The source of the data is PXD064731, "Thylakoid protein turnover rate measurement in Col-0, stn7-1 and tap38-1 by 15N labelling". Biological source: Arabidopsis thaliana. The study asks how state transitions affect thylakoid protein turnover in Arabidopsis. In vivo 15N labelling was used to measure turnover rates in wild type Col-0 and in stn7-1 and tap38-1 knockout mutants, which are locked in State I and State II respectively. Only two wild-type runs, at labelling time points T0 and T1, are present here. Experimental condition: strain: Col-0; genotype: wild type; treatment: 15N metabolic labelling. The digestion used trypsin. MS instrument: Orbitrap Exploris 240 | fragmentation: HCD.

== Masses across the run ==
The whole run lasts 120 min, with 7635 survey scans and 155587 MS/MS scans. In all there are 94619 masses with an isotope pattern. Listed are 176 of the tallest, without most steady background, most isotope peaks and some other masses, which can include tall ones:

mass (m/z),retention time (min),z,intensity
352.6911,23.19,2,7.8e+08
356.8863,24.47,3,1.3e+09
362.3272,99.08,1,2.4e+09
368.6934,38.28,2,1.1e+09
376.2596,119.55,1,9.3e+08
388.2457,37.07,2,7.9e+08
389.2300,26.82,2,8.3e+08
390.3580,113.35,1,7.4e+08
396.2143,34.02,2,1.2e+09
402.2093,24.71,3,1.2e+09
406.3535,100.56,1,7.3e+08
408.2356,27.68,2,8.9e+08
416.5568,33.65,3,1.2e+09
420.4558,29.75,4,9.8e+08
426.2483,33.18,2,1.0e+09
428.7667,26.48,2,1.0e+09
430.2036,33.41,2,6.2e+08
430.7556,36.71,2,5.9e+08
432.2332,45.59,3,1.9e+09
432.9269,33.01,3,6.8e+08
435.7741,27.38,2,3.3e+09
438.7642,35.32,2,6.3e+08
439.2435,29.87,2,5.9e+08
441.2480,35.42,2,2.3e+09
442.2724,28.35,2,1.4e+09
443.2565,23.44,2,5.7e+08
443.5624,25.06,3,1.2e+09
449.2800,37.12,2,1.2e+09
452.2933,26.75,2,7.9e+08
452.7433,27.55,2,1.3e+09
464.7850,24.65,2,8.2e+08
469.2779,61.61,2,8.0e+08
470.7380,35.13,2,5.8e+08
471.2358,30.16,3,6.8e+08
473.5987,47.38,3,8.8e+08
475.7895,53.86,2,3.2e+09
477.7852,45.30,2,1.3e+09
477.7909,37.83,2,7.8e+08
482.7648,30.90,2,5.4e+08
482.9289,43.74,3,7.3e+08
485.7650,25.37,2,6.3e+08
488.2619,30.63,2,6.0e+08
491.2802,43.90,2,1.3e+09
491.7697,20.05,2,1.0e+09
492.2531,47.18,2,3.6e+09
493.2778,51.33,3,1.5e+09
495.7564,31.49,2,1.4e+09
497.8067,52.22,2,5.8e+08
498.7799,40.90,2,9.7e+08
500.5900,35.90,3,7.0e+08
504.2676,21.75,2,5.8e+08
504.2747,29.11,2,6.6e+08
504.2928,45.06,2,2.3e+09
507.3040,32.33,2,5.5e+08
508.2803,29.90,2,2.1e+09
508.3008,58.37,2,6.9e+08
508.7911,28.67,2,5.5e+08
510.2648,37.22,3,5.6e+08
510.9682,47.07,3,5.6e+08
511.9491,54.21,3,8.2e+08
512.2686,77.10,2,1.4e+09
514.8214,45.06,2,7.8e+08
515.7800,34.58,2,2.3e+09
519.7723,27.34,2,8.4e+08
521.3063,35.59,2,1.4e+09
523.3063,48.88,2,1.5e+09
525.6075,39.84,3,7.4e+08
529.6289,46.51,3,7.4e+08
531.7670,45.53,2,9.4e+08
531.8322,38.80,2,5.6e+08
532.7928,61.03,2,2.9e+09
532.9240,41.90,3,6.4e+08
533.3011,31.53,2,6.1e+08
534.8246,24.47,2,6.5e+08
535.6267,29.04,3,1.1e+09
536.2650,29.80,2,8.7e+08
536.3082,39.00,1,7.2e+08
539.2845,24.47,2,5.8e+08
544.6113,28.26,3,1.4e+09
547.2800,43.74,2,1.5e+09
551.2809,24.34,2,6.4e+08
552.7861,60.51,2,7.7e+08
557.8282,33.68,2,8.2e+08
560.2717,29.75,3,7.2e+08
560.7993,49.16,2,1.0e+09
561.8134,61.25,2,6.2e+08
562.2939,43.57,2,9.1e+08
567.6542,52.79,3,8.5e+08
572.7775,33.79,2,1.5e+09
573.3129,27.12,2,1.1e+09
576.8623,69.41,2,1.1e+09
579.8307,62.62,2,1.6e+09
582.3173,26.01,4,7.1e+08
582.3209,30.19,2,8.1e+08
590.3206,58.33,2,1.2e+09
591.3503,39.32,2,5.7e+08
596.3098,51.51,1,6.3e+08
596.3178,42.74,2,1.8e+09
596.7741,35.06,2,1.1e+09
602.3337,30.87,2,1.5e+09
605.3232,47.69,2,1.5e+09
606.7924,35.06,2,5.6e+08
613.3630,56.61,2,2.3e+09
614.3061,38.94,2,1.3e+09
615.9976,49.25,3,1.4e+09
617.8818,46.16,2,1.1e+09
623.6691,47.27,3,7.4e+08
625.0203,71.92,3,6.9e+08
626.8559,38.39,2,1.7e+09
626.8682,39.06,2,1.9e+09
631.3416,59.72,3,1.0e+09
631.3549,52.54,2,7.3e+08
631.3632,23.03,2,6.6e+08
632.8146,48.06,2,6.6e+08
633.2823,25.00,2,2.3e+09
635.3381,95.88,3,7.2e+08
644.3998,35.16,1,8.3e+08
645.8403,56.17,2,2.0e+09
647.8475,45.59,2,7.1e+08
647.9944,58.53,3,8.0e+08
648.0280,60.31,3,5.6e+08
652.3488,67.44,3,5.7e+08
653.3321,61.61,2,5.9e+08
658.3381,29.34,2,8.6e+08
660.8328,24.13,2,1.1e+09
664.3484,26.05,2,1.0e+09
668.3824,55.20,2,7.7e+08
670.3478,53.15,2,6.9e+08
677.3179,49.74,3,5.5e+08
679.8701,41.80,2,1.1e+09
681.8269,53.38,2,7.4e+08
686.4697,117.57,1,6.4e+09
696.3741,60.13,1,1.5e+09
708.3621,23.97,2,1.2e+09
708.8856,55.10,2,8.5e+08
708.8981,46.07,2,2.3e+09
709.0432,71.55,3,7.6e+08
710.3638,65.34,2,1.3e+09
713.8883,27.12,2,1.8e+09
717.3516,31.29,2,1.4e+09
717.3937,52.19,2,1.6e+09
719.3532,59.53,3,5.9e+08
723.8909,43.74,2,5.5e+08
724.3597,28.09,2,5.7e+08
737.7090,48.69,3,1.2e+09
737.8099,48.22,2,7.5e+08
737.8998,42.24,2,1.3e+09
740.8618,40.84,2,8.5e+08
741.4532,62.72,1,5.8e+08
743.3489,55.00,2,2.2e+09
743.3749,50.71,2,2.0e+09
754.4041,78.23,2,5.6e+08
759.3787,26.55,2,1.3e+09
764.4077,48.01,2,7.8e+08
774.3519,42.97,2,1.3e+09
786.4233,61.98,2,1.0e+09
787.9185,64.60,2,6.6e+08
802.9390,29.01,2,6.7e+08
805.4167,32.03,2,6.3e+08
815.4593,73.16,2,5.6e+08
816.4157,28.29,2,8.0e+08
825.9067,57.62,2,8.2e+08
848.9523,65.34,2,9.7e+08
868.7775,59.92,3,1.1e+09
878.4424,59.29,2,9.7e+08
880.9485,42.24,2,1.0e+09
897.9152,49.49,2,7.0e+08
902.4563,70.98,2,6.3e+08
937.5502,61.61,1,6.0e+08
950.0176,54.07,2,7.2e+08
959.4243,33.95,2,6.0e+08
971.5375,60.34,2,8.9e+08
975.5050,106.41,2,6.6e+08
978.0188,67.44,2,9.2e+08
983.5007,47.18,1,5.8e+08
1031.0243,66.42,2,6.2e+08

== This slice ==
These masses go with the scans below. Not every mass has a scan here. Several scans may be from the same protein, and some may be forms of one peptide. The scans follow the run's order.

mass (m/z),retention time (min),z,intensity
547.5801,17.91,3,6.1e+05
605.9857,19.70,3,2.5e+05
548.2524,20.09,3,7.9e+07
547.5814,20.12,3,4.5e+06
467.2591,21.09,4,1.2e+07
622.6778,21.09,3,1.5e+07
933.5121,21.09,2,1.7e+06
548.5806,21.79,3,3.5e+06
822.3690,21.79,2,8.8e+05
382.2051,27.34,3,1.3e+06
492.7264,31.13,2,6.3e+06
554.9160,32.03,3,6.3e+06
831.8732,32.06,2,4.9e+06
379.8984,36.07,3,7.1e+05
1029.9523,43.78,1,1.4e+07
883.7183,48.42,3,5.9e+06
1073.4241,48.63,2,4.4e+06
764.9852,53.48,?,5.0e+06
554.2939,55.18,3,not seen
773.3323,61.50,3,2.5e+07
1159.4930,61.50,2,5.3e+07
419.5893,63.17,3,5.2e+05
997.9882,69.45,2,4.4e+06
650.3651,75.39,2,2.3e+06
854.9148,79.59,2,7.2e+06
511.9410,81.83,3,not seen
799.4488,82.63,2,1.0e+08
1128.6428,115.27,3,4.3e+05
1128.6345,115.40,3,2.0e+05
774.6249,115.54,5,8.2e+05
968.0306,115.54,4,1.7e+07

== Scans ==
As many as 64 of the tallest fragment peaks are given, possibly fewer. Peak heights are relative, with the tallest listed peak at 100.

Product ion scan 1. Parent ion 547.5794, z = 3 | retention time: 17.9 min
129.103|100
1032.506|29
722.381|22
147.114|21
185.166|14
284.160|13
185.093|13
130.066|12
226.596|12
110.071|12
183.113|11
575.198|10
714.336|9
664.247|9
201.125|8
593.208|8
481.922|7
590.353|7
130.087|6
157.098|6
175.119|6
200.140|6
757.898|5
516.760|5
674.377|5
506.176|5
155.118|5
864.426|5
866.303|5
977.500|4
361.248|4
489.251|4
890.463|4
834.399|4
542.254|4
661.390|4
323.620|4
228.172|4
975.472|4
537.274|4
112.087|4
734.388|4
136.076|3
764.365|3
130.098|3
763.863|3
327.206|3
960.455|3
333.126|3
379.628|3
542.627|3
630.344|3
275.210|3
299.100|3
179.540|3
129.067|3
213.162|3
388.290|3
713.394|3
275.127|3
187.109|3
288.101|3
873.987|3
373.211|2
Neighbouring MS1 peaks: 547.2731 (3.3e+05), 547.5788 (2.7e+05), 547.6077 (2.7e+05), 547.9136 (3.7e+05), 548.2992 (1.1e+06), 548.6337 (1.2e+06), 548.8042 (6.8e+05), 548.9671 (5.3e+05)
Marked peaks: 129.103 = y1-H2O; 147.114 = y1; 575.198 = b6-H2O; 664.247 = b7; 593.208 = b6; 590.353 = y5; 130.087 = y1-NH3; 506.176 = b5-H2O; 866.303 = b9; 977.500 = y9; 489.251 = y9 2+; 890.463 = y8; 661.390 = y6; 275.210 = y2; 388.290 = y3; 288.101 = b3-H2O
Candidate peptides:
* M(+15.99)SAMSS(-18.01)ASDNASDLKK: unlikely
* M(+15.99)SAMS(-18.01)SASDNASDLKK: unlikely
* M(+15.99)S(-18.01)AMSSASDNASDLKK: unlikely
Localization is not certain.
Source protein: ATP synthase gamma chain 1, chloroplastic (ATPC1, Q01908)

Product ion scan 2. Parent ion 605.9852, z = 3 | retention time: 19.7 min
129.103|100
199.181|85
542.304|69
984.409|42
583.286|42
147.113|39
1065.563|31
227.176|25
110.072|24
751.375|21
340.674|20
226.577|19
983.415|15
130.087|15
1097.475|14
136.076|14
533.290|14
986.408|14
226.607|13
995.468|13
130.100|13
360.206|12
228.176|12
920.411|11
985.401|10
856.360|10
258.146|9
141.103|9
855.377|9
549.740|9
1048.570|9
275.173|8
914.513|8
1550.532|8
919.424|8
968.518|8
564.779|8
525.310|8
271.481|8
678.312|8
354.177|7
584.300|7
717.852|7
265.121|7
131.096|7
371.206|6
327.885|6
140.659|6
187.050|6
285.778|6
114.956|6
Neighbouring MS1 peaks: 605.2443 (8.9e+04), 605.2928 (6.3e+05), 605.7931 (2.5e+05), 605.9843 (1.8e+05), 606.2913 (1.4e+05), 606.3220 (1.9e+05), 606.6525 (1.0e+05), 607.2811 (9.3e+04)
Marked peaks: 129.103 = y1-H2O; 583.286 = b5; 147.113 = y1; 1065.563 = y9; 110.072 = imm. H; 751.375 = b7; 340.674 = b6 2+; 130.087 = y1-NH3; 533.290 = y9 2+; 258.146 = y2-NH3; 275.173 = y2; 968.518 = y8; 525.310 = y4; 354.177 = b3-NH3; 371.206 = b3
Candidate peptides:
* KNQPDPAPSENLHIQK: confident
Source protein: hypothetical protein (AXX17_At1g17890, A0A178W6J0)

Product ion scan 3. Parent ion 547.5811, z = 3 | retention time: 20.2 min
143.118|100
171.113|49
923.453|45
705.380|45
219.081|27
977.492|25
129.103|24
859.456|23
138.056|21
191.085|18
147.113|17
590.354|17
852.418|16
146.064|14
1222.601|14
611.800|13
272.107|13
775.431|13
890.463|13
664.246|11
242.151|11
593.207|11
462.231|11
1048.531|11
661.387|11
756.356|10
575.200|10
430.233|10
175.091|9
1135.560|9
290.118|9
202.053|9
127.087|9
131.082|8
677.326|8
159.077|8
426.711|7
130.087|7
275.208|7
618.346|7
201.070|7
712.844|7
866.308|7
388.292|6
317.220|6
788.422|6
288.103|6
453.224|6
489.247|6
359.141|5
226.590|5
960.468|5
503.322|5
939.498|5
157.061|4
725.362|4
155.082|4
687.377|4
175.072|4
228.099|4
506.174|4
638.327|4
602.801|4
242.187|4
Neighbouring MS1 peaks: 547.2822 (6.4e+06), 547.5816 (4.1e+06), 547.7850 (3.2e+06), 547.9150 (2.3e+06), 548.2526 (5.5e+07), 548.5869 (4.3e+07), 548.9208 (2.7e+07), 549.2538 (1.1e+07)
Marked peaks: no ion series assigned
Candidate peptides: unidentified

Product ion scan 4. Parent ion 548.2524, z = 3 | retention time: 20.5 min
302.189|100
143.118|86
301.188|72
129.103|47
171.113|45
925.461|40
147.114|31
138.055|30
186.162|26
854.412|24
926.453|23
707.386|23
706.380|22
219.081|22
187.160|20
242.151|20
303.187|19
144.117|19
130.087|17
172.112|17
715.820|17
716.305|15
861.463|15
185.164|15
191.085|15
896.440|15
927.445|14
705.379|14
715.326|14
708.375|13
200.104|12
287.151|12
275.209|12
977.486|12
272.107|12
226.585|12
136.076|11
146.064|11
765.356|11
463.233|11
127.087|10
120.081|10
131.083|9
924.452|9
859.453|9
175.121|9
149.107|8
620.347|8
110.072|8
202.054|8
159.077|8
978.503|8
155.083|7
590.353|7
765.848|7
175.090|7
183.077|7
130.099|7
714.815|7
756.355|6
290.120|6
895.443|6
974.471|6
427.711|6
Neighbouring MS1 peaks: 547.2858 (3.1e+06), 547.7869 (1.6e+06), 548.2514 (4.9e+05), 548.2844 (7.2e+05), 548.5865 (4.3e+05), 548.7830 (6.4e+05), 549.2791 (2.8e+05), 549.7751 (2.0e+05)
Marked peaks: 129.103 = y1-H2O; 147.114 = y1; 219.081 = b2; 130.087 = y1-NH3; 191.085 = a2; 275.209 = y2; 977.486 = y9; 272.107 = b3-H2O; 590.353 = y5; 756.355 = y15 2+; 290.120 = b3
Candidate peptides:
* MSAMSSASDNASDLKK: probable
Source protein: ATP synthase gamma chain 1, chloroplastic (ATPC1, Q01908)

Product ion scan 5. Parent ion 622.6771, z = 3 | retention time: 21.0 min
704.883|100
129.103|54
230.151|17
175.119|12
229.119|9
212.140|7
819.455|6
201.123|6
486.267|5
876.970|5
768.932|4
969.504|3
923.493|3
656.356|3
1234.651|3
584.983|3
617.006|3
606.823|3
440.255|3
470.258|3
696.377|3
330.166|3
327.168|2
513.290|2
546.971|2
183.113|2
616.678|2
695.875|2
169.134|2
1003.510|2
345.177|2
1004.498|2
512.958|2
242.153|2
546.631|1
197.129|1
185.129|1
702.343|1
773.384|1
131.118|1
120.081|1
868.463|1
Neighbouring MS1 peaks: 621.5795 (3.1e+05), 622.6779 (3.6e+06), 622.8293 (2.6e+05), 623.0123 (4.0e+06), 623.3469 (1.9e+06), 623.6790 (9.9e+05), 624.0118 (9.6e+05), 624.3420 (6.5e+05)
Marked peaks: 704.883 = y13 2+; 230.151 = internal-TK; 175.119 = y1; 229.119 = b2; 212.140 = internal-TK-H2O; 819.455 = y15 2+; 201.123 = a2; 486.267 = y4; 876.970 = y16 2+; 768.932 = y14 2+; 969.504 = y9; 656.356 = y12 2+; 584.983 = y16 3+; 617.006 = prec-NH3 3+; 606.823 = y11 2+; 440.255 = b4-H2O; 696.377 = y13-NH3 2+; 330.166 = b3; 327.168 = internal-DTK-H2O; 513.290 = y14 3+ iso1; 616.678 = prec-H2O 3+; 695.875 = y13-H2O 2+; 169.134 = internal-PV-CO; 345.177 = internal-DTK; 512.958 = y14 3+; 197.129 = internal-PV; 702.343 = y6; 773.384 = y7; 868.463 = y16-NH3 2+
Candidate peptides:
* LDTKPVSRPVASEPVDR: confident
Source protein: Light-regulated protein 1, chloroplastic (LIR1, Q96500)

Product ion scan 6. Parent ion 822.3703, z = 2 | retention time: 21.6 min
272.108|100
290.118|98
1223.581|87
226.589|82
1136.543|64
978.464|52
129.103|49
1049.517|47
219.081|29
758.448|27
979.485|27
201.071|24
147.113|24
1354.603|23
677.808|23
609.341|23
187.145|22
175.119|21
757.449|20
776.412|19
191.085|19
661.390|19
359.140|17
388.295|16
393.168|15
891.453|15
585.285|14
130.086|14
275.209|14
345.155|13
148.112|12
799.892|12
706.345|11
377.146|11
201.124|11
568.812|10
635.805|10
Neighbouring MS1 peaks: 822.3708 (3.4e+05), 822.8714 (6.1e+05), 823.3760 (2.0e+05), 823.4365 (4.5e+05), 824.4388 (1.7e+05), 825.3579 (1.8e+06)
Compared with scan 4, the neutral mass is about 0.99 Da heavier. Shared peaks include that scan's b2, b3, y1 and y2. Shifted by that mass: that scan's y9 to 978.464.
Marked peaks: 272.108 = b3-H2O; 290.118 = b3; 1223.581 = y12; 1136.543 = y11; 978.464 = y9; 129.103 = y1-H2O; 1049.517 = y10; 219.081 = b2; 201.071 = b2-H2O; 147.113 = y1; 1354.603 = y13; 677.808 = y13 2+; 776.412 = y7; 191.085 = a2; 661.390 = y6; 388.295 = y3; 891.453 = y8; 130.086 = y1-NH3; 275.209 = y2
Candidate peptides:
* MSAMSSASDN(+0.98)ASDLKK: confident
Source protein: ATP synthase gamma chain 1, chloroplastic (ATPC1, Q01908)

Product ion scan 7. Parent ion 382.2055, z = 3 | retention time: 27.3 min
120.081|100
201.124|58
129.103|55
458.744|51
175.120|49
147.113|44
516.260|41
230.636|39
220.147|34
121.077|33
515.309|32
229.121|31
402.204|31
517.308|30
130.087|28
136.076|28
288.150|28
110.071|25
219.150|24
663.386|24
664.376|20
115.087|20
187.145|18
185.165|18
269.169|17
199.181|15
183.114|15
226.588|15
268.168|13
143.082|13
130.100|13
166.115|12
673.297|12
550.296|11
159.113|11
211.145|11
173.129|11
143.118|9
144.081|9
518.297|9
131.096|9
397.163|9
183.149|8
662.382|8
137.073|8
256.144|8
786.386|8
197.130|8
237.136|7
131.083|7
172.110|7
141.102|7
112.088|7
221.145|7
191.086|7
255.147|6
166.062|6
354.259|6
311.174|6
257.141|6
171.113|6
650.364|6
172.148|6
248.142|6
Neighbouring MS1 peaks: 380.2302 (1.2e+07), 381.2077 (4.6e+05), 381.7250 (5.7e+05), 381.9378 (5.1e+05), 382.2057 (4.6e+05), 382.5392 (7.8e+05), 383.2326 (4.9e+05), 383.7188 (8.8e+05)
Marked peaks: 201.124 = a2; 458.744 = y7 2+; 175.120 = y1; 516.260 = y8 2+; 230.636 = y3 2+; 229.121 = b2; 402.204 = y6 2+; 288.150 = y4 2+; 166.115 = y2 2+; 673.297 = y5-NH3; 786.386 = y6-NH3; 112.088 = imm. R-NH3
Candidate peptides:
* LDILDDERR: confident
Source protein: Abscisic acid receptor PYR1 (PYR1, O49686)

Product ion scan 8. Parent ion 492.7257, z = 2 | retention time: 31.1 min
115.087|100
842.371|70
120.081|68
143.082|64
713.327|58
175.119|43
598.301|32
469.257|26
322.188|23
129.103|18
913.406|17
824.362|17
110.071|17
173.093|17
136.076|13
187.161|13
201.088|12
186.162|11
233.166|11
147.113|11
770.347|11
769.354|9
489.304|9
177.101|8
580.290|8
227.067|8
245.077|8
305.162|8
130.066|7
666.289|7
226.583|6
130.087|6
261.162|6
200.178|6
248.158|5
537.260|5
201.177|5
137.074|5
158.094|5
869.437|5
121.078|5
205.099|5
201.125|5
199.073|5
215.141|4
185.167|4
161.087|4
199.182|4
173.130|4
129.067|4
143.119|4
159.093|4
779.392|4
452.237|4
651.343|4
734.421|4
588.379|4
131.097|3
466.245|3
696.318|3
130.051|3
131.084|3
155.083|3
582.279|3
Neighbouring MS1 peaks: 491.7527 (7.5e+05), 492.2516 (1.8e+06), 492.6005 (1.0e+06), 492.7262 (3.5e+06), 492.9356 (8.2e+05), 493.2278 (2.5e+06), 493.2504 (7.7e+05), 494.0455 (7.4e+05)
Marked peaks: 115.087 = a2; 842.371 = y6; 120.081 = imm. F; 143.082 = b2; 713.327 = y5; 175.119 = y1; 598.301 = y4; 469.257 = y3; 322.188 = y2; 913.406 = y7; 824.362 = y6-H2O; 173.093 = internal-AE-CO; 201.088 = internal-AE; 580.290 = y4-H2O; 227.067 = internal-ED-H2O; 245.077 = internal-ED; 305.162 = y2-NH3; 158.094 = y1-NH3
Candidate peptides:
* AAEDEFFR: confident
Source protein: ATP synthase gamma chain 1, chloroplastic (ATPC1, Q01908)

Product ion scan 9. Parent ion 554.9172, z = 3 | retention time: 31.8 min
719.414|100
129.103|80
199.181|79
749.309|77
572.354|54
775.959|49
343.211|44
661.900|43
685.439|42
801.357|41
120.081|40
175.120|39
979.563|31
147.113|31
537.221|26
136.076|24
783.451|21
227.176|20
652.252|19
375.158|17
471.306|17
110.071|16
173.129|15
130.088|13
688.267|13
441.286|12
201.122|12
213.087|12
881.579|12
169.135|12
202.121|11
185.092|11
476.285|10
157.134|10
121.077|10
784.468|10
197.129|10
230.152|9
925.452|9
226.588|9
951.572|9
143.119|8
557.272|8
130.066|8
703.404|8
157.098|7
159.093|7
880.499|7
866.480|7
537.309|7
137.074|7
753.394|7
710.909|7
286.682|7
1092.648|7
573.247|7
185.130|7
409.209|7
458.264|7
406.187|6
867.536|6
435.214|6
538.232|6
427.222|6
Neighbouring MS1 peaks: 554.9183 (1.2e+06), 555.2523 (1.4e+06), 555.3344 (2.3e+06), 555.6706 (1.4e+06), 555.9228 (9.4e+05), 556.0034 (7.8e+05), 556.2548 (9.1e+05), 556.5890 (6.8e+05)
Marked peaks: 749.309 = y6; 801.357 = b7; 175.120 = y1; 537.221 = y4; 136.076 = imm. Y; 652.252 = y5; 375.158 = y6 2+; 110.071 = imm. H; 201.122 = a2; 406.187 = y3
Candidate peptides:
* IDYHSNAIPDMAC(+57.02)R: probable
Source protein: Threonine synthase 1, chloroplastic (TS1, Q9S7B5)

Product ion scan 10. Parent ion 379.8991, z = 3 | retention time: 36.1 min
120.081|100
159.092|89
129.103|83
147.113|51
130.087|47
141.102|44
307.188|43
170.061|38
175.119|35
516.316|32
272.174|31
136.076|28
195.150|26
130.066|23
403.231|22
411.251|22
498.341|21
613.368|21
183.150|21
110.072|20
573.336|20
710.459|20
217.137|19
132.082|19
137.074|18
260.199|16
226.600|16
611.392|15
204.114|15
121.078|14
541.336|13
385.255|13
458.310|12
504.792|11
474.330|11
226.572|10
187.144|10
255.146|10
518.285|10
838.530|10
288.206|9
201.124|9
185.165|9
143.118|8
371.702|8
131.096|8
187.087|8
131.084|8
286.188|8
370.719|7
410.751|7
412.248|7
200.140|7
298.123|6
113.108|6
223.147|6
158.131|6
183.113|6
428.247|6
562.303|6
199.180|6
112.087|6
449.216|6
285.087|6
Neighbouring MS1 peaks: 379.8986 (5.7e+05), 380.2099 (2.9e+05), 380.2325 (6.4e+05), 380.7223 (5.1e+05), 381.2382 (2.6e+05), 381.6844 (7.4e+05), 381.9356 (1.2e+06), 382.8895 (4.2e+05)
Marked peaks: 159.092 = imm. W; 129.103 = y1-H2O; 147.113 = y1; 130.087 = y1-NH3; 272.174 = a2; 411.251 = y7-NH3 2+; 110.072 = imm. H; 710.459 = y6; 260.199 = y2; 611.392 = y5; 474.330 = y4; 187.144 = y3 2+; 838.530 = y7; 410.751 = y7-H2O 2+
Candidate peptides:
* LWQVHTLLK: confident
Source protein: Carbon catabolite repressor protein 4 homolog 2 (CCR4-2, Q9M2F8) (or a close relative)

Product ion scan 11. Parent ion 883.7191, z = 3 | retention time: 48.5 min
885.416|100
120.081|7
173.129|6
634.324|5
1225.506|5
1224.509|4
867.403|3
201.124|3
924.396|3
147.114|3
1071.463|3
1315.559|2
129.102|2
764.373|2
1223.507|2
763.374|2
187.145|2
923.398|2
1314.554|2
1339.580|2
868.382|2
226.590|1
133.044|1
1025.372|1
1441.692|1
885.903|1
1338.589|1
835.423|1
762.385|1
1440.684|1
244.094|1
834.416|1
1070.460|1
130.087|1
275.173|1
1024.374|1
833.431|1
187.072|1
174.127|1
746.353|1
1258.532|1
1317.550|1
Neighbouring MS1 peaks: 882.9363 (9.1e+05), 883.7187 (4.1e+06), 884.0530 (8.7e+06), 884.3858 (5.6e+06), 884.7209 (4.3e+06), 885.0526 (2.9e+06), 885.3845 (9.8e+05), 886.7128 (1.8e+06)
Marked peaks: 120.081 = imm. F; 173.129 = a2; 634.324 = y5; 201.124 = b2; 147.114 = y1; 129.102 = y1-H2O; 1223.507 = b10; 763.374 = y6; 923.398 = y7; 133.044 = imm. C(cam); 762.385 = b6; 1070.460 = y8; 130.087 = y1-NH3; 275.173 = y2; 833.431 = b7
Candidate peptides:
* TVFREEAC(+57.02)DDLGGEFC(+57.02)EPDFQK: probable
Source protein: Light-regulated protein 1, chloroplastic (LIR1, Q96500)

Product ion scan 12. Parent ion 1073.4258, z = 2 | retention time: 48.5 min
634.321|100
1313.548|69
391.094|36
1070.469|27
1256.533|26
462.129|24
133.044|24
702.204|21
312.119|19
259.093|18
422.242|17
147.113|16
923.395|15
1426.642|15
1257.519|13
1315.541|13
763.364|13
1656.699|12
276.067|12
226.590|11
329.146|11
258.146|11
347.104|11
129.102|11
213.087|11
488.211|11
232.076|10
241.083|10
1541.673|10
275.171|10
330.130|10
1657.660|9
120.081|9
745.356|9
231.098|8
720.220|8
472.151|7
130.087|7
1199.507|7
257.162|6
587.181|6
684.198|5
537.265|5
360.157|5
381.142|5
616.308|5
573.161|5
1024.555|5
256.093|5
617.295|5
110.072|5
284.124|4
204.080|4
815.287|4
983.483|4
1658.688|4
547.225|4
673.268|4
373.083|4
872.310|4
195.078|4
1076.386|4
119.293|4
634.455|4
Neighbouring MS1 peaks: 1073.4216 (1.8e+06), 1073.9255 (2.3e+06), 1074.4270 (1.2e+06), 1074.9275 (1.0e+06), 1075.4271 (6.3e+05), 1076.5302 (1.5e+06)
Compared with scan 11, the neutral mass is about 503.30 Da lighter. The peaks in common include scan 11's y1, y2, y5, y6, y7 and y8. Moved by the same mass: that scan's b6 to 259.093 (b2 here), b7 to 330.130 (b3 here), b10 to 720.220 (b6 here).
Marked peaks: 634.321 = y5; 1313.548 = y11; 391.094 = internal-C(+57.02)DD; 1070.469 = y8; 1256.533 = y10; 462.129 = internal-AC(+57.02)DD; 133.044 = imm. C(cam); 702.204 = b6-H2O; 312.119 = b3-H2O; 259.093 = b2; 422.242 = y3; 147.113 = y1; 923.395 = y7; 1426.642 = y12; 763.364 = y6; 1656.699 = y14; 276.067 = internal-C(+57.02)D; 258.146 = y2-NH3; 347.104 = internal-AC(+57.02)D; 129.102 = y1-H2O; 213.087 = internal-PD; 232.076 = internal-AC(+57.02); 241.083 = b2-H2O; 1541.673 = y13; 275.171 = y2; 330.130 = b3; 120.081 = imm. F; 745.356 = y6-H2O; 231.098 = a2; 720.220 = b6; 472.151 = b4-H2O; 130.087 = y1-NH3; 1199.507 = y9; 257.162 = y2-H2O; 587.181 = b5-H2O; 537.265 = y4; 360.157 = internal-PDF; 616.308 = y5-H2O; 617.295 = y5-NH3; 204.080 = internal-AC(+57.02)-CO; 815.287 = b7-H2O; 872.310 = b8-H2O; 1076.386 = b10
Candidate peptides:
* EEAC(+57.02)DDLGGEFC(+57.02)EPDFQK: confident
Source protein: Light-regulated protein 1, chloroplastic (LIR1, Q96500)

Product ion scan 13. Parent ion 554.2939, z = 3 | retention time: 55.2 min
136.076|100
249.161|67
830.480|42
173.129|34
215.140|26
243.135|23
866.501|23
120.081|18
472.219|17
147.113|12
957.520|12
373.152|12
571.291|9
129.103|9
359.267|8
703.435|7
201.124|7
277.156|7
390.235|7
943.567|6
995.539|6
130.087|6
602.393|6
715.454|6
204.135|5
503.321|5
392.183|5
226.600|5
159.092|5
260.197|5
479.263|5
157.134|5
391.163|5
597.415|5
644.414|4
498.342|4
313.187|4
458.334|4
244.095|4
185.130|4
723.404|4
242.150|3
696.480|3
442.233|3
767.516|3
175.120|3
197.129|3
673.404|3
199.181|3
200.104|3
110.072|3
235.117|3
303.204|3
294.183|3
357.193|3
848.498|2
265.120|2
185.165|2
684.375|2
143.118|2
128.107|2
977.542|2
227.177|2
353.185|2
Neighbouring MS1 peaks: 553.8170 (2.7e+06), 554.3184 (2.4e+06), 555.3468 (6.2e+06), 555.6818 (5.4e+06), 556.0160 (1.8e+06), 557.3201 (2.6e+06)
Marked peaks: 136.076 = imm. Y; 173.129 = a2; 120.081 = imm. F; 147.113 = y1; 957.520 = y8; 129.103 = y1-H2O; 201.124 = b2; 130.087 = y1-NH3; 479.263 = y8 2+; 391.163 = internal-QDF; 723.404 = y6; 110.072 = imm. H
Candidate peptides:
* SIQDFIPHALTQYK: probable
Source protein: RGS1-HXK1-interacting protein 1 (RHIP1, Q84K90)
Further peaks fit a co-eluting peptide: YIDAWVVIK (2+), giving 260.197 = y2; 277.156 = b2; 359.267 = y3; 392.183 = b3; 458.334 = y4; 644.414 = y5; 715.454 = y6; 830.480 = y7; 943.567 = y8

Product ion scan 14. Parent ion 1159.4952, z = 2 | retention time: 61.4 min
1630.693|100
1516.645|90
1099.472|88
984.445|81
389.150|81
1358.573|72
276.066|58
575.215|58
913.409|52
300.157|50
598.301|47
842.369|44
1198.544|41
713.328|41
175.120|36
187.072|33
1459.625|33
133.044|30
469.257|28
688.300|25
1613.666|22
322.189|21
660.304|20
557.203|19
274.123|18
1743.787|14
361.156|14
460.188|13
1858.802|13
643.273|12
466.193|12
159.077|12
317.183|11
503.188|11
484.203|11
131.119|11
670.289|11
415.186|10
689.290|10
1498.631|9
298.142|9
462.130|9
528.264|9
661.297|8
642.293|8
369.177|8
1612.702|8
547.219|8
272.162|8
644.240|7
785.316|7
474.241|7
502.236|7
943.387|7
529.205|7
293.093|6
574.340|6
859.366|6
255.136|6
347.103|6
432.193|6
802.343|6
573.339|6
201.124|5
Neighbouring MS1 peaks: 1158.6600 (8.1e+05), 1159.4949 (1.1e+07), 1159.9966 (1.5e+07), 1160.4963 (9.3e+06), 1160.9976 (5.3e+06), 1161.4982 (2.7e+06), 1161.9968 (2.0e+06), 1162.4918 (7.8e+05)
Compared with scan 8, the neutral mass is about 1333.54 Da heavier. Recurring here: that scan's y1, y2, y3, y4, y5, y6 and y7.
Marked peaks: 1630.693 = y14; 1516.645 = y13; 1099.472 = y9; 984.445 = y8; 389.150 = internal-IC(+57.02)D; 1358.573 = y11; 276.066 = internal-C(+57.02)D; 575.215 = b5; 913.409 = y7; 300.157 = b3; 598.301 = y4; 842.369 = y6; 1198.544 = y10; 713.328 = y5; 175.120 = y1; 187.072 = b2; 1459.625 = y12; 133.044 = imm. C(cam); 469.257 = y3; 688.300 = b6; 1613.666 = y14-NH3; 322.189 = y2; 660.304 = a6; 557.203 = b5-H2O; 274.123 = internal-IC(+57.02); 361.156 = internal-TC(+57.02)V; 460.188 = b4; 1858.802 = y16; 159.077 = a2; 670.289 = b6-H2O; 1498.631 = y13-H2O; 547.219 = a5; 272.162 = a3; 785.316 = b7-NH3; 502.236 = internal-IC(+57.02)DI; 943.387 = b9-NH3; 859.366 = b8; 432.193 = a4; 802.343 = b7
Candidate peptides:
* GEIC(+57.02)DINGTC(+57.02)VDAAEDEFFR: confident
Source protein: ATP synthase gamma chain 1, chloroplastic (ATPC1, Q01908)

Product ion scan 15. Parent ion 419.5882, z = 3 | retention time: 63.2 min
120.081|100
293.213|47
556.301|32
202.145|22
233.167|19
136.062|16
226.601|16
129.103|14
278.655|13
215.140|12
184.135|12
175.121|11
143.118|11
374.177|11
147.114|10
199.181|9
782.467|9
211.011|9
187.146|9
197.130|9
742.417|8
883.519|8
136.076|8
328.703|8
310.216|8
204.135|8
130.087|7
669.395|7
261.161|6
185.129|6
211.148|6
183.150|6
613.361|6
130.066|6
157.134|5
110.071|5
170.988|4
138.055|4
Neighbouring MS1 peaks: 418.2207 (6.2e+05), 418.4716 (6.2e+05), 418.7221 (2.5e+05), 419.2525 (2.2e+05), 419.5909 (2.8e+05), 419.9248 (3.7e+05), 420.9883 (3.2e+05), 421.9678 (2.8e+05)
Marked peaks: 120.081 = imm. F; 556.301 = y4; 233.167 = a2; 278.655 = y4 2+; 215.140 = internal-LT; 175.121 = y1; 782.467 = y6; 187.146 = internal-LT-CO; 197.130 = internal-LT-H2O; 883.519 = y7; 261.161 = b2; 110.071 = imm. H
Candidate peptides:
* FLLTLIPHFR: probable
Source protein: hypothetical protein (AT9943_LOCUS20646, A0A7G2FCR6)

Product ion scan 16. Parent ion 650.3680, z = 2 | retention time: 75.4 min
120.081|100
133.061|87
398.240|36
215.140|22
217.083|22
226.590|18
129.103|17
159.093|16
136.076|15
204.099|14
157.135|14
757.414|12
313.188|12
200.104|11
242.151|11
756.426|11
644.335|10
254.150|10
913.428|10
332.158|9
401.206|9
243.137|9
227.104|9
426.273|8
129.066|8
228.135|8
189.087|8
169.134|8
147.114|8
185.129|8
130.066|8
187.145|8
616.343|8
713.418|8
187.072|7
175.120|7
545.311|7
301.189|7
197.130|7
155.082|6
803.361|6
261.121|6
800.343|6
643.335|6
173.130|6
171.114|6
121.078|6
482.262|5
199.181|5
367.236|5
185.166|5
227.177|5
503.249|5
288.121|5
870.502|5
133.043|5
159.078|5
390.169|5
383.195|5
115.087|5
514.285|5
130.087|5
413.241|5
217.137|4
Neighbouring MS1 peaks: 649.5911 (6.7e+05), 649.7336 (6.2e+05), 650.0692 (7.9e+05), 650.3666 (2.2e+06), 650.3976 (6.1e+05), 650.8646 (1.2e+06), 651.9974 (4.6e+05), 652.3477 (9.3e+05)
Marked peaks: 133.061 = y1; 215.140 = b2; 204.099 = y2; 200.104 = internal-AGA; 756.426 = b7; 254.150 = b3-H2O; 332.158 = y4; 401.206 = b4; 228.135 = internal-VAG; 187.145 = a2; 187.072 = y2-NH3; 197.130 = b2-H2O; 261.121 = y3; 288.121 = internal-TGE; 383.195 = b4-H2O; 514.285 = b5; 413.241 = internal-GEIL
Candidate peptides:
* ITGEILEIVAGAN: confident
Source protein: ATP synthase gamma chain 1, chloroplastic (ATPC1, Q01908)

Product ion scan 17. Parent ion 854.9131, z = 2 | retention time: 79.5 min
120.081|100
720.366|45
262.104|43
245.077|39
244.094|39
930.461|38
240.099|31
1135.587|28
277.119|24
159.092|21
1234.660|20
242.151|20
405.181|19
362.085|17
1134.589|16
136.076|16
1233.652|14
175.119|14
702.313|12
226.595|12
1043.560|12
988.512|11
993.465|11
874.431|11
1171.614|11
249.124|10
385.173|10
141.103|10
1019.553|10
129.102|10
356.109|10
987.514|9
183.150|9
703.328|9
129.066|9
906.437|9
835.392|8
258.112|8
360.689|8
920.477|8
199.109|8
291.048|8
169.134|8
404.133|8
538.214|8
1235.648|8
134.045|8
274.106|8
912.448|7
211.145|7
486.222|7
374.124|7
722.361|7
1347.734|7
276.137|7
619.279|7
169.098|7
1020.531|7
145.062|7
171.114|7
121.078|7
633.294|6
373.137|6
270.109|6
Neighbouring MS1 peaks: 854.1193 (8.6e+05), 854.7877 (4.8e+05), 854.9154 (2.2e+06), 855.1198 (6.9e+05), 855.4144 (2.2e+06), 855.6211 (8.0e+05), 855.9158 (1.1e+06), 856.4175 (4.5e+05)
Marked peaks: 120.081 = imm. F; 262.104 = y2; 245.077 = y2-NH3; 244.094 = y2-H2O; 930.461 = b9; 405.181 = internal-QFE; 702.313 = b7-H2O; 1043.560 = b10; 874.431 = y7-H2O; 1171.614 = b11; 385.173 = internal-PTAD; 199.109 = b2; 538.214 = y4; 134.045 = y1; 912.448 = b9-H2O; 486.222 = b5; 374.124 = y3-NH3; 619.279 = internal-PTADFS; 171.114 = a2; 633.294 = b6; 373.137 = y3-H2O
Candidate peptides:
* TPTADFSPILQFEQD: confident
Source protein: ATP synthase gamma chain 1, chloroplastic (ATPC1, Q01908)

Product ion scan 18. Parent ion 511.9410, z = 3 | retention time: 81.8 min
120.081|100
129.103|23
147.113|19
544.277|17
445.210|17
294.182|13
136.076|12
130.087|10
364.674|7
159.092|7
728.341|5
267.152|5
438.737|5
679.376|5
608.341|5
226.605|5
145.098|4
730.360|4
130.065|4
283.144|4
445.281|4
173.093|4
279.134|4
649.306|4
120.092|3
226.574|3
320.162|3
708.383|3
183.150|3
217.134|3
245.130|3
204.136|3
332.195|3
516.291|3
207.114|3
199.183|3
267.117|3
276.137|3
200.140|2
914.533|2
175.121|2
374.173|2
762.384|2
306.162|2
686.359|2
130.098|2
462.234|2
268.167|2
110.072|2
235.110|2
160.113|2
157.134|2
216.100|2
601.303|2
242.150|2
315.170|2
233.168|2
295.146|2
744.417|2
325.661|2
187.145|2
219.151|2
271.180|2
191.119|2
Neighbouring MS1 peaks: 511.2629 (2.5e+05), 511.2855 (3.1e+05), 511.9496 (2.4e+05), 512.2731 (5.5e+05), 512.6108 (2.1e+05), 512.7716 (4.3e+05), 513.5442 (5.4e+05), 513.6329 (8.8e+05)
Marked peaks: 120.081 = imm. F; 129.103 = y1-H2O; 147.113 = y1; 136.076 = imm. Y; 130.087 = y1-NH3; 267.152 = internal-FF-CO; 679.376 = y6; 608.341 = y5; 145.098 = a2; 445.281 = y4; 173.093 = b2; 320.162 = b3; 708.383 = b6; 204.136 = y2; 332.195 = y3; 207.114 = internal-AY-CO; 276.137 = internal-FQ; 462.234 = internal-YIQG; 235.110 = internal-AY; 242.150 = internal-QL; 315.170 = y3-NH3; 295.146 = internal-FF
Candidate peptides:
* TAFFQLFAYIQGK: confident
Source protein: hypothetical protein (AXX17_At1g17890, A0A178W6J0)

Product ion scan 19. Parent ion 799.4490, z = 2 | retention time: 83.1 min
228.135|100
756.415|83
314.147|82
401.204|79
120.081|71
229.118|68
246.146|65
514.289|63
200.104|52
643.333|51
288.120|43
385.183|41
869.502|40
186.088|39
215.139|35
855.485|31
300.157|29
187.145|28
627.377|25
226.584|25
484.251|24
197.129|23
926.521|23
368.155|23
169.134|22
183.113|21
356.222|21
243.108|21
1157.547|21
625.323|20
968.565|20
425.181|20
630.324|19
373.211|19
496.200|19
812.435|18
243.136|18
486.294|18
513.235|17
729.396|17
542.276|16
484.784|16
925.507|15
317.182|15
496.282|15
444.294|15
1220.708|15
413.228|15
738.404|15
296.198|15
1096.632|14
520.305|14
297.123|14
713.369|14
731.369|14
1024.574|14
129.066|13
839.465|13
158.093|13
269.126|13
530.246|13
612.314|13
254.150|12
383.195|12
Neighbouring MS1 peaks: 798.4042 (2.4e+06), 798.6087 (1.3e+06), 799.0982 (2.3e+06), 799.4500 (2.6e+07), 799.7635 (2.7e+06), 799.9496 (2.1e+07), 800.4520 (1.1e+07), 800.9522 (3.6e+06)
Compared with scan 16, the neutral mass is about 298.16 Da heavier. Shared peaks include that scan's b2, b4, b5 and b7. Shifted by that mass: scan 16's y4 to 630.324 (y7 here).
Marked peaks: 228.135 = y2-H2O; 756.415 = b7; 314.147 = internal-NAQ; 401.204 = b4; 229.118 = y2-NH3; 246.146 = y2; 514.289 = b5; 200.104 = internal-AGA; 288.120 = internal-TGE; 385.183 = internal-ANAQ; 869.502 = b8; 215.139 = b2; 300.157 = y3-NH3; 187.145 = a2; 627.377 = b6; 197.129 = b2-H2O; 356.222 = internal-EIL; 243.108 = internal-GAN; 968.565 = b9; 630.324 = y7; 373.211 = a4; 486.294 = a5; 729.396 = y8; 317.182 = y3; 496.282 = b5-H2O; 738.404 = b7-H2O; 1096.632 = b11; 254.150 = b3-H2O; 383.195 = b4-H2O
Candidate peptides:
* ITGEILEIVAGANAQV: confident
Source protein: ATP synthase gamma chain 1, chloroplastic (ATPC1, Q01908)

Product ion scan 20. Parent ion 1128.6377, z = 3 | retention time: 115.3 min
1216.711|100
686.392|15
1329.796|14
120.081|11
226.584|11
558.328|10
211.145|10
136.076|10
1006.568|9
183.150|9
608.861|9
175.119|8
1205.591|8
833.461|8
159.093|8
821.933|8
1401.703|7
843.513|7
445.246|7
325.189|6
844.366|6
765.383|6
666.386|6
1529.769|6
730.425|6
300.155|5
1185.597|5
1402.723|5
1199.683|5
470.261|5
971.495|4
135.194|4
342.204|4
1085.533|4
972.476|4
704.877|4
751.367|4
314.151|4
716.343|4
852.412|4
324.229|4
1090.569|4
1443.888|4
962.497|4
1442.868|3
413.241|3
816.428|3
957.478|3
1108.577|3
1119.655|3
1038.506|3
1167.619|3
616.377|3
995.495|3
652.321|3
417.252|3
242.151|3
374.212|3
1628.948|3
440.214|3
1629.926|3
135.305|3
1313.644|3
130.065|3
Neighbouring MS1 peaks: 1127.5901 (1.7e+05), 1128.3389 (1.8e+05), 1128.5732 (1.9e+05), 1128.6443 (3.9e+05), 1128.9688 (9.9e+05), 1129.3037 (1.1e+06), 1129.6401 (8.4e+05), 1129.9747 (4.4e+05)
Marked peaks: 1216.711 = y10; 686.392 = b6; 1329.796 = y11; 120.081 = imm. F; 558.328 = b5; 211.145 = internal-PI; 136.076 = imm. Y; 1006.568 = y8; 183.150 = internal-PI-CO; 608.861 = y10 2+; 175.119 = y1; 1205.591 = b10; 833.461 = b7; 1401.703 = b12; 843.513 = y7; 445.246 = b4; 325.189 = internal-PVQ; 666.386 = internal-PVQILD; 1529.769 = b13; 730.425 = y6; 300.155 = internal-LDA; 1199.683 = y10-NH3; 470.261 = internal-QILD; 342.204 = internal-ILD; 314.151 = b3-H2O; 324.229 = internal-PIL; 1090.569 = b9; 962.497 = b8; 1442.868 = y12; 413.241 = internal-ILDA; 816.428 = b7-NH3; 1119.655 = y9; 616.377 = y5; 417.252 = a4; 242.151 = internal-LQ; 374.212 = internal-PLY; 1628.948 = y14; 440.214 = internal-QDPV
Candidate peptides:
* FSPILQFEQDPVQILDALLPLYLNSQILR: confident
Source protein: ATP synthase gamma chain 1, chloroplastic (ATPC1, Q01908)

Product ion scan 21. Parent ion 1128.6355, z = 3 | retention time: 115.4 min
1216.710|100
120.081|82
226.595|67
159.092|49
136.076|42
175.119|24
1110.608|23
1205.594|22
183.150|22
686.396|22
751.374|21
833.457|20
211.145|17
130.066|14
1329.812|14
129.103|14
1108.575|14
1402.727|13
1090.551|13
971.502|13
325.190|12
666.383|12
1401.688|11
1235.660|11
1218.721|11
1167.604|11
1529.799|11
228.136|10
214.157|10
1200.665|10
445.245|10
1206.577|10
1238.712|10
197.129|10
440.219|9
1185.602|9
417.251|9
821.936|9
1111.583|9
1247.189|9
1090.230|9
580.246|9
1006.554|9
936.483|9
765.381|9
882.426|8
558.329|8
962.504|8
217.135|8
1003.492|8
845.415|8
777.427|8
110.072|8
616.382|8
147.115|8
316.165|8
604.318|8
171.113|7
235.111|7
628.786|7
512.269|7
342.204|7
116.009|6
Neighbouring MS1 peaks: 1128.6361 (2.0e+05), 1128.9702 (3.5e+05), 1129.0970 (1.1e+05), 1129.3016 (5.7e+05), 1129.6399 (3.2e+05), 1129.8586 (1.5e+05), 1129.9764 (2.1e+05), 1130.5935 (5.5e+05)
The same precursor as scan 20 and at about the same time. Recurring here: scan 20's b9, b10, b12, y1, y5, y8, y10 and y11.
Marked peaks: 1216.710 = y10; 120.081 = imm. F; 136.076 = imm. Y; 175.119 = y1; 1205.594 = b10; 183.150 = internal-PI-CO; 686.396 = b6; 833.457 = b7; 211.145 = internal-PI; 1329.812 = y11; 1090.551 = b9; 325.190 = internal-PVQ; 666.383 = internal-PVQILD; 1401.688 = b12; 228.136 = internal-VQ; 445.245 = b4; 197.129 = internal-PV; 440.219 = internal-QDPV; 417.251 = a4; 1006.554 = y8; 558.329 = b5; 962.504 = b8; 616.382 = y5; 235.111 = b2; 342.204 = internal-ILD
Candidate peptides:
* FSPILQFEQDPVQILDALLPLYLNSQILR: confident
Source protein: ATP synthase gamma chain 1, chloroplastic (ATPC1, Q01908)

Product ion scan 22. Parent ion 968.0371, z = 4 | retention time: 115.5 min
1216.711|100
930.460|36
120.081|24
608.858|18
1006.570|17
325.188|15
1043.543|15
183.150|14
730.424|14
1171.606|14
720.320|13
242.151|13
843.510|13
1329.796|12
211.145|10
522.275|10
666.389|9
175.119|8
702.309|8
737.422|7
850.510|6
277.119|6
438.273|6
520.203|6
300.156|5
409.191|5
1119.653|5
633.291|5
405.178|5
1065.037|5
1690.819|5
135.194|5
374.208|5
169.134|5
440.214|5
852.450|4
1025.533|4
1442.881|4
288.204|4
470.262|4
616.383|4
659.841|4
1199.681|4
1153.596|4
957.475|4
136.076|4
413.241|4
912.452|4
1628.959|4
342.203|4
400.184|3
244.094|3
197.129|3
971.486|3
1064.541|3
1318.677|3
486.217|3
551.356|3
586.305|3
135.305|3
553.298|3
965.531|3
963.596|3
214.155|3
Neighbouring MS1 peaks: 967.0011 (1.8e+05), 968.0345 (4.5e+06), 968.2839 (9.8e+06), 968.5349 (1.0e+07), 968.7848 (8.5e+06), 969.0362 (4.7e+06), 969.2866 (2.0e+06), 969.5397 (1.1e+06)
Against scan 20, this peptide measures about 485.23 Da heavier. Recurring here: scan 20's y7, y8, y9, y10, y10 2+, y11, y12 and y14. Moved by the same mass: scan 20's b4 to 930.460 (b9 here), b5 to 1043.543 (b10 here), b6 to 1171.606 (b11 here), b7 to 1318.677 (b12 here), b10 to 1690.819 (b15 here).
Marked peaks: 1216.711 = y10; 930.460 = b9; 120.081 = imm. F; 608.858 = y10 2+; 1006.570 = y8; 325.188 = internal-PVQ; 1043.543 = b10; 183.150 = internal-PI-CO; 730.424 = y6; 1171.606 = b11; 720.320 = b7; 242.151 = internal-LQ; 843.510 = y7; 1329.796 = y11; 211.145 = internal-PI; 666.389 = internal-PVQILD; 175.119 = y1; 702.309 = b7-H2O; 277.119 = internal-FE; 438.273 = internal-PVQI; 520.203 = internal-FEQD; 300.156 = b3; 1119.653 = y9; 633.291 = b6; 405.178 = internal-QFE; 1690.819 = b15; 374.208 = internal-PLY; 169.134 = internal-PV-CO; 440.214 = internal-QDPV; 1025.533 = b10-H2O; 1442.881 = y12; 288.204 = y2; 470.262 = internal-QILD; 616.383 = y5; 1199.681 = y10-NH3; 1153.596 = b11-H2O; 136.076 = imm. Y; 413.241 = internal-ILDA; 912.452 = b9-H2O; 1628.959 = y14; 342.203 = internal-ILD; 244.094 = internal-QD; 197.129 = internal-PV; 1318.677 = b12; 486.217 = b5; 551.356 = internal-PVQIL; 214.155 = internal-LQ-CO
Candidate peptides:
* TPTADFSPILQFEQDPVQILDALLPLYLNSQILR: probable
Source protein: ATP synthase gamma chain 1, chloroplastic (ATPC1, Q01908)

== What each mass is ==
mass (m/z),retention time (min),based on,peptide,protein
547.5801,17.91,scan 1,M(+15.99)SAMSS(-18.01)ASDNASDLKK (site uncertain),ATPC1
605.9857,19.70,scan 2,KNQPDPAPSENLHIQK,hypothetical protein (A0A178W6J0)
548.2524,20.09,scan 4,MSAMSSASDNASDLKK,ATPC1
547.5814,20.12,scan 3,unknown,-
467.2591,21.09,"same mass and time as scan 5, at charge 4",LDTKPVSRPVASEPVDR,LIR1
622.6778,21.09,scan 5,LDTKPVSRPVASEPVDR,LIR1
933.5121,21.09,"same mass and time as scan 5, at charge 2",LDTKPVSRPVASEPVDR,LIR1
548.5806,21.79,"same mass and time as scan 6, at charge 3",MSAMSSASDN(+0.98)ASDLKK,ATPC1
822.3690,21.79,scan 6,MSAMSSASDN(+0.98)ASDLKK,ATPC1
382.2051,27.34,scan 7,LDILDDERR,PYR1
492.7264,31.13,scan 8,AAEDEFFR,ATPC1
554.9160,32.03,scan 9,IDYHSNAIPDMAC(+57.02)R,TS1
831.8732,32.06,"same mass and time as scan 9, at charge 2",IDYHSNAIPDMAC(+57.02)R,TS1
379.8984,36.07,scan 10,LWQVHTLLK,CCR4-2 (or a close relative)
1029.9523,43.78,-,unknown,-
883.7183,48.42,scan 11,TVFREEAC(+57.02)DDLGGEFC(+57.02)EPDFQK,LIR1
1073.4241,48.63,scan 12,EEAC(+57.02)DDLGGEFC(+57.02)EPDFQK,LIR1
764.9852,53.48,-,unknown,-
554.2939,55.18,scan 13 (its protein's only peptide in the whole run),SIQDFIPHALTQYK,RHIP1 (rests on one peptide)
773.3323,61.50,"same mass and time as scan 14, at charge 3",GEIC(+57.02)DINGTC(+57.02)VDAAEDEFFR,ATPC1
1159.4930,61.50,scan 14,GEIC(+57.02)DINGTC(+57.02)VDAAEDEFFR,ATPC1
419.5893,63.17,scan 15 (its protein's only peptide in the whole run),FLLTLIPHFR,hypothetical protein (A0A7G2FCR6) (rests on one peptide)
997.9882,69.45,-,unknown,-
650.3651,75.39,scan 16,ITGEILEIVAGAN,ATPC1
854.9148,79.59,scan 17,TPTADFSPILQFEQD,ATPC1
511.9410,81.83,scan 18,TAFFQLFAYIQGK,hypothetical protein (A0A178W6J0)
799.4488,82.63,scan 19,ITGEILEIVAGANAQV,ATPC1
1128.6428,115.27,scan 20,FSPILQFEQDPVQILDALLPLYLNSQILR,ATPC1
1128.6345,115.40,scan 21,FSPILQFEQDPVQILDALLPLYLNSQILR,ATPC1
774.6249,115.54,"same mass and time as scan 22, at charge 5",TPTADFSPILQFEQDPVQILDALLPLYLNSQILR,ATPC1
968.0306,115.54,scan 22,TPTADFSPILQFEQDPVQILDALLPLYLNSQILR,ATPC1

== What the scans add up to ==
- Scans 1, 4, 6, 8, 14, 16, 17, 19, 20, 21 and 22: 8 peptides of ATP synthase gamma chain 1, chloroplastic (ATPC1, Q01908). These scans cover residues 246-265, 282-315, 329-344 and 358-373 of its 373 residues.
- Scans 2 and 18: 2 peptides of hypothetical protein (AXX17_At1g17890, A0A178W6J0). These scans cover residues 86-98 and 136-151 of its 232 residues.
- Scans 5, 11 and 12: 3 peptides of Light-regulated protein 1, chloroplastic (LIR1, Q96500). These scans cover residues 91-107 and 117-138 of its 141 residues.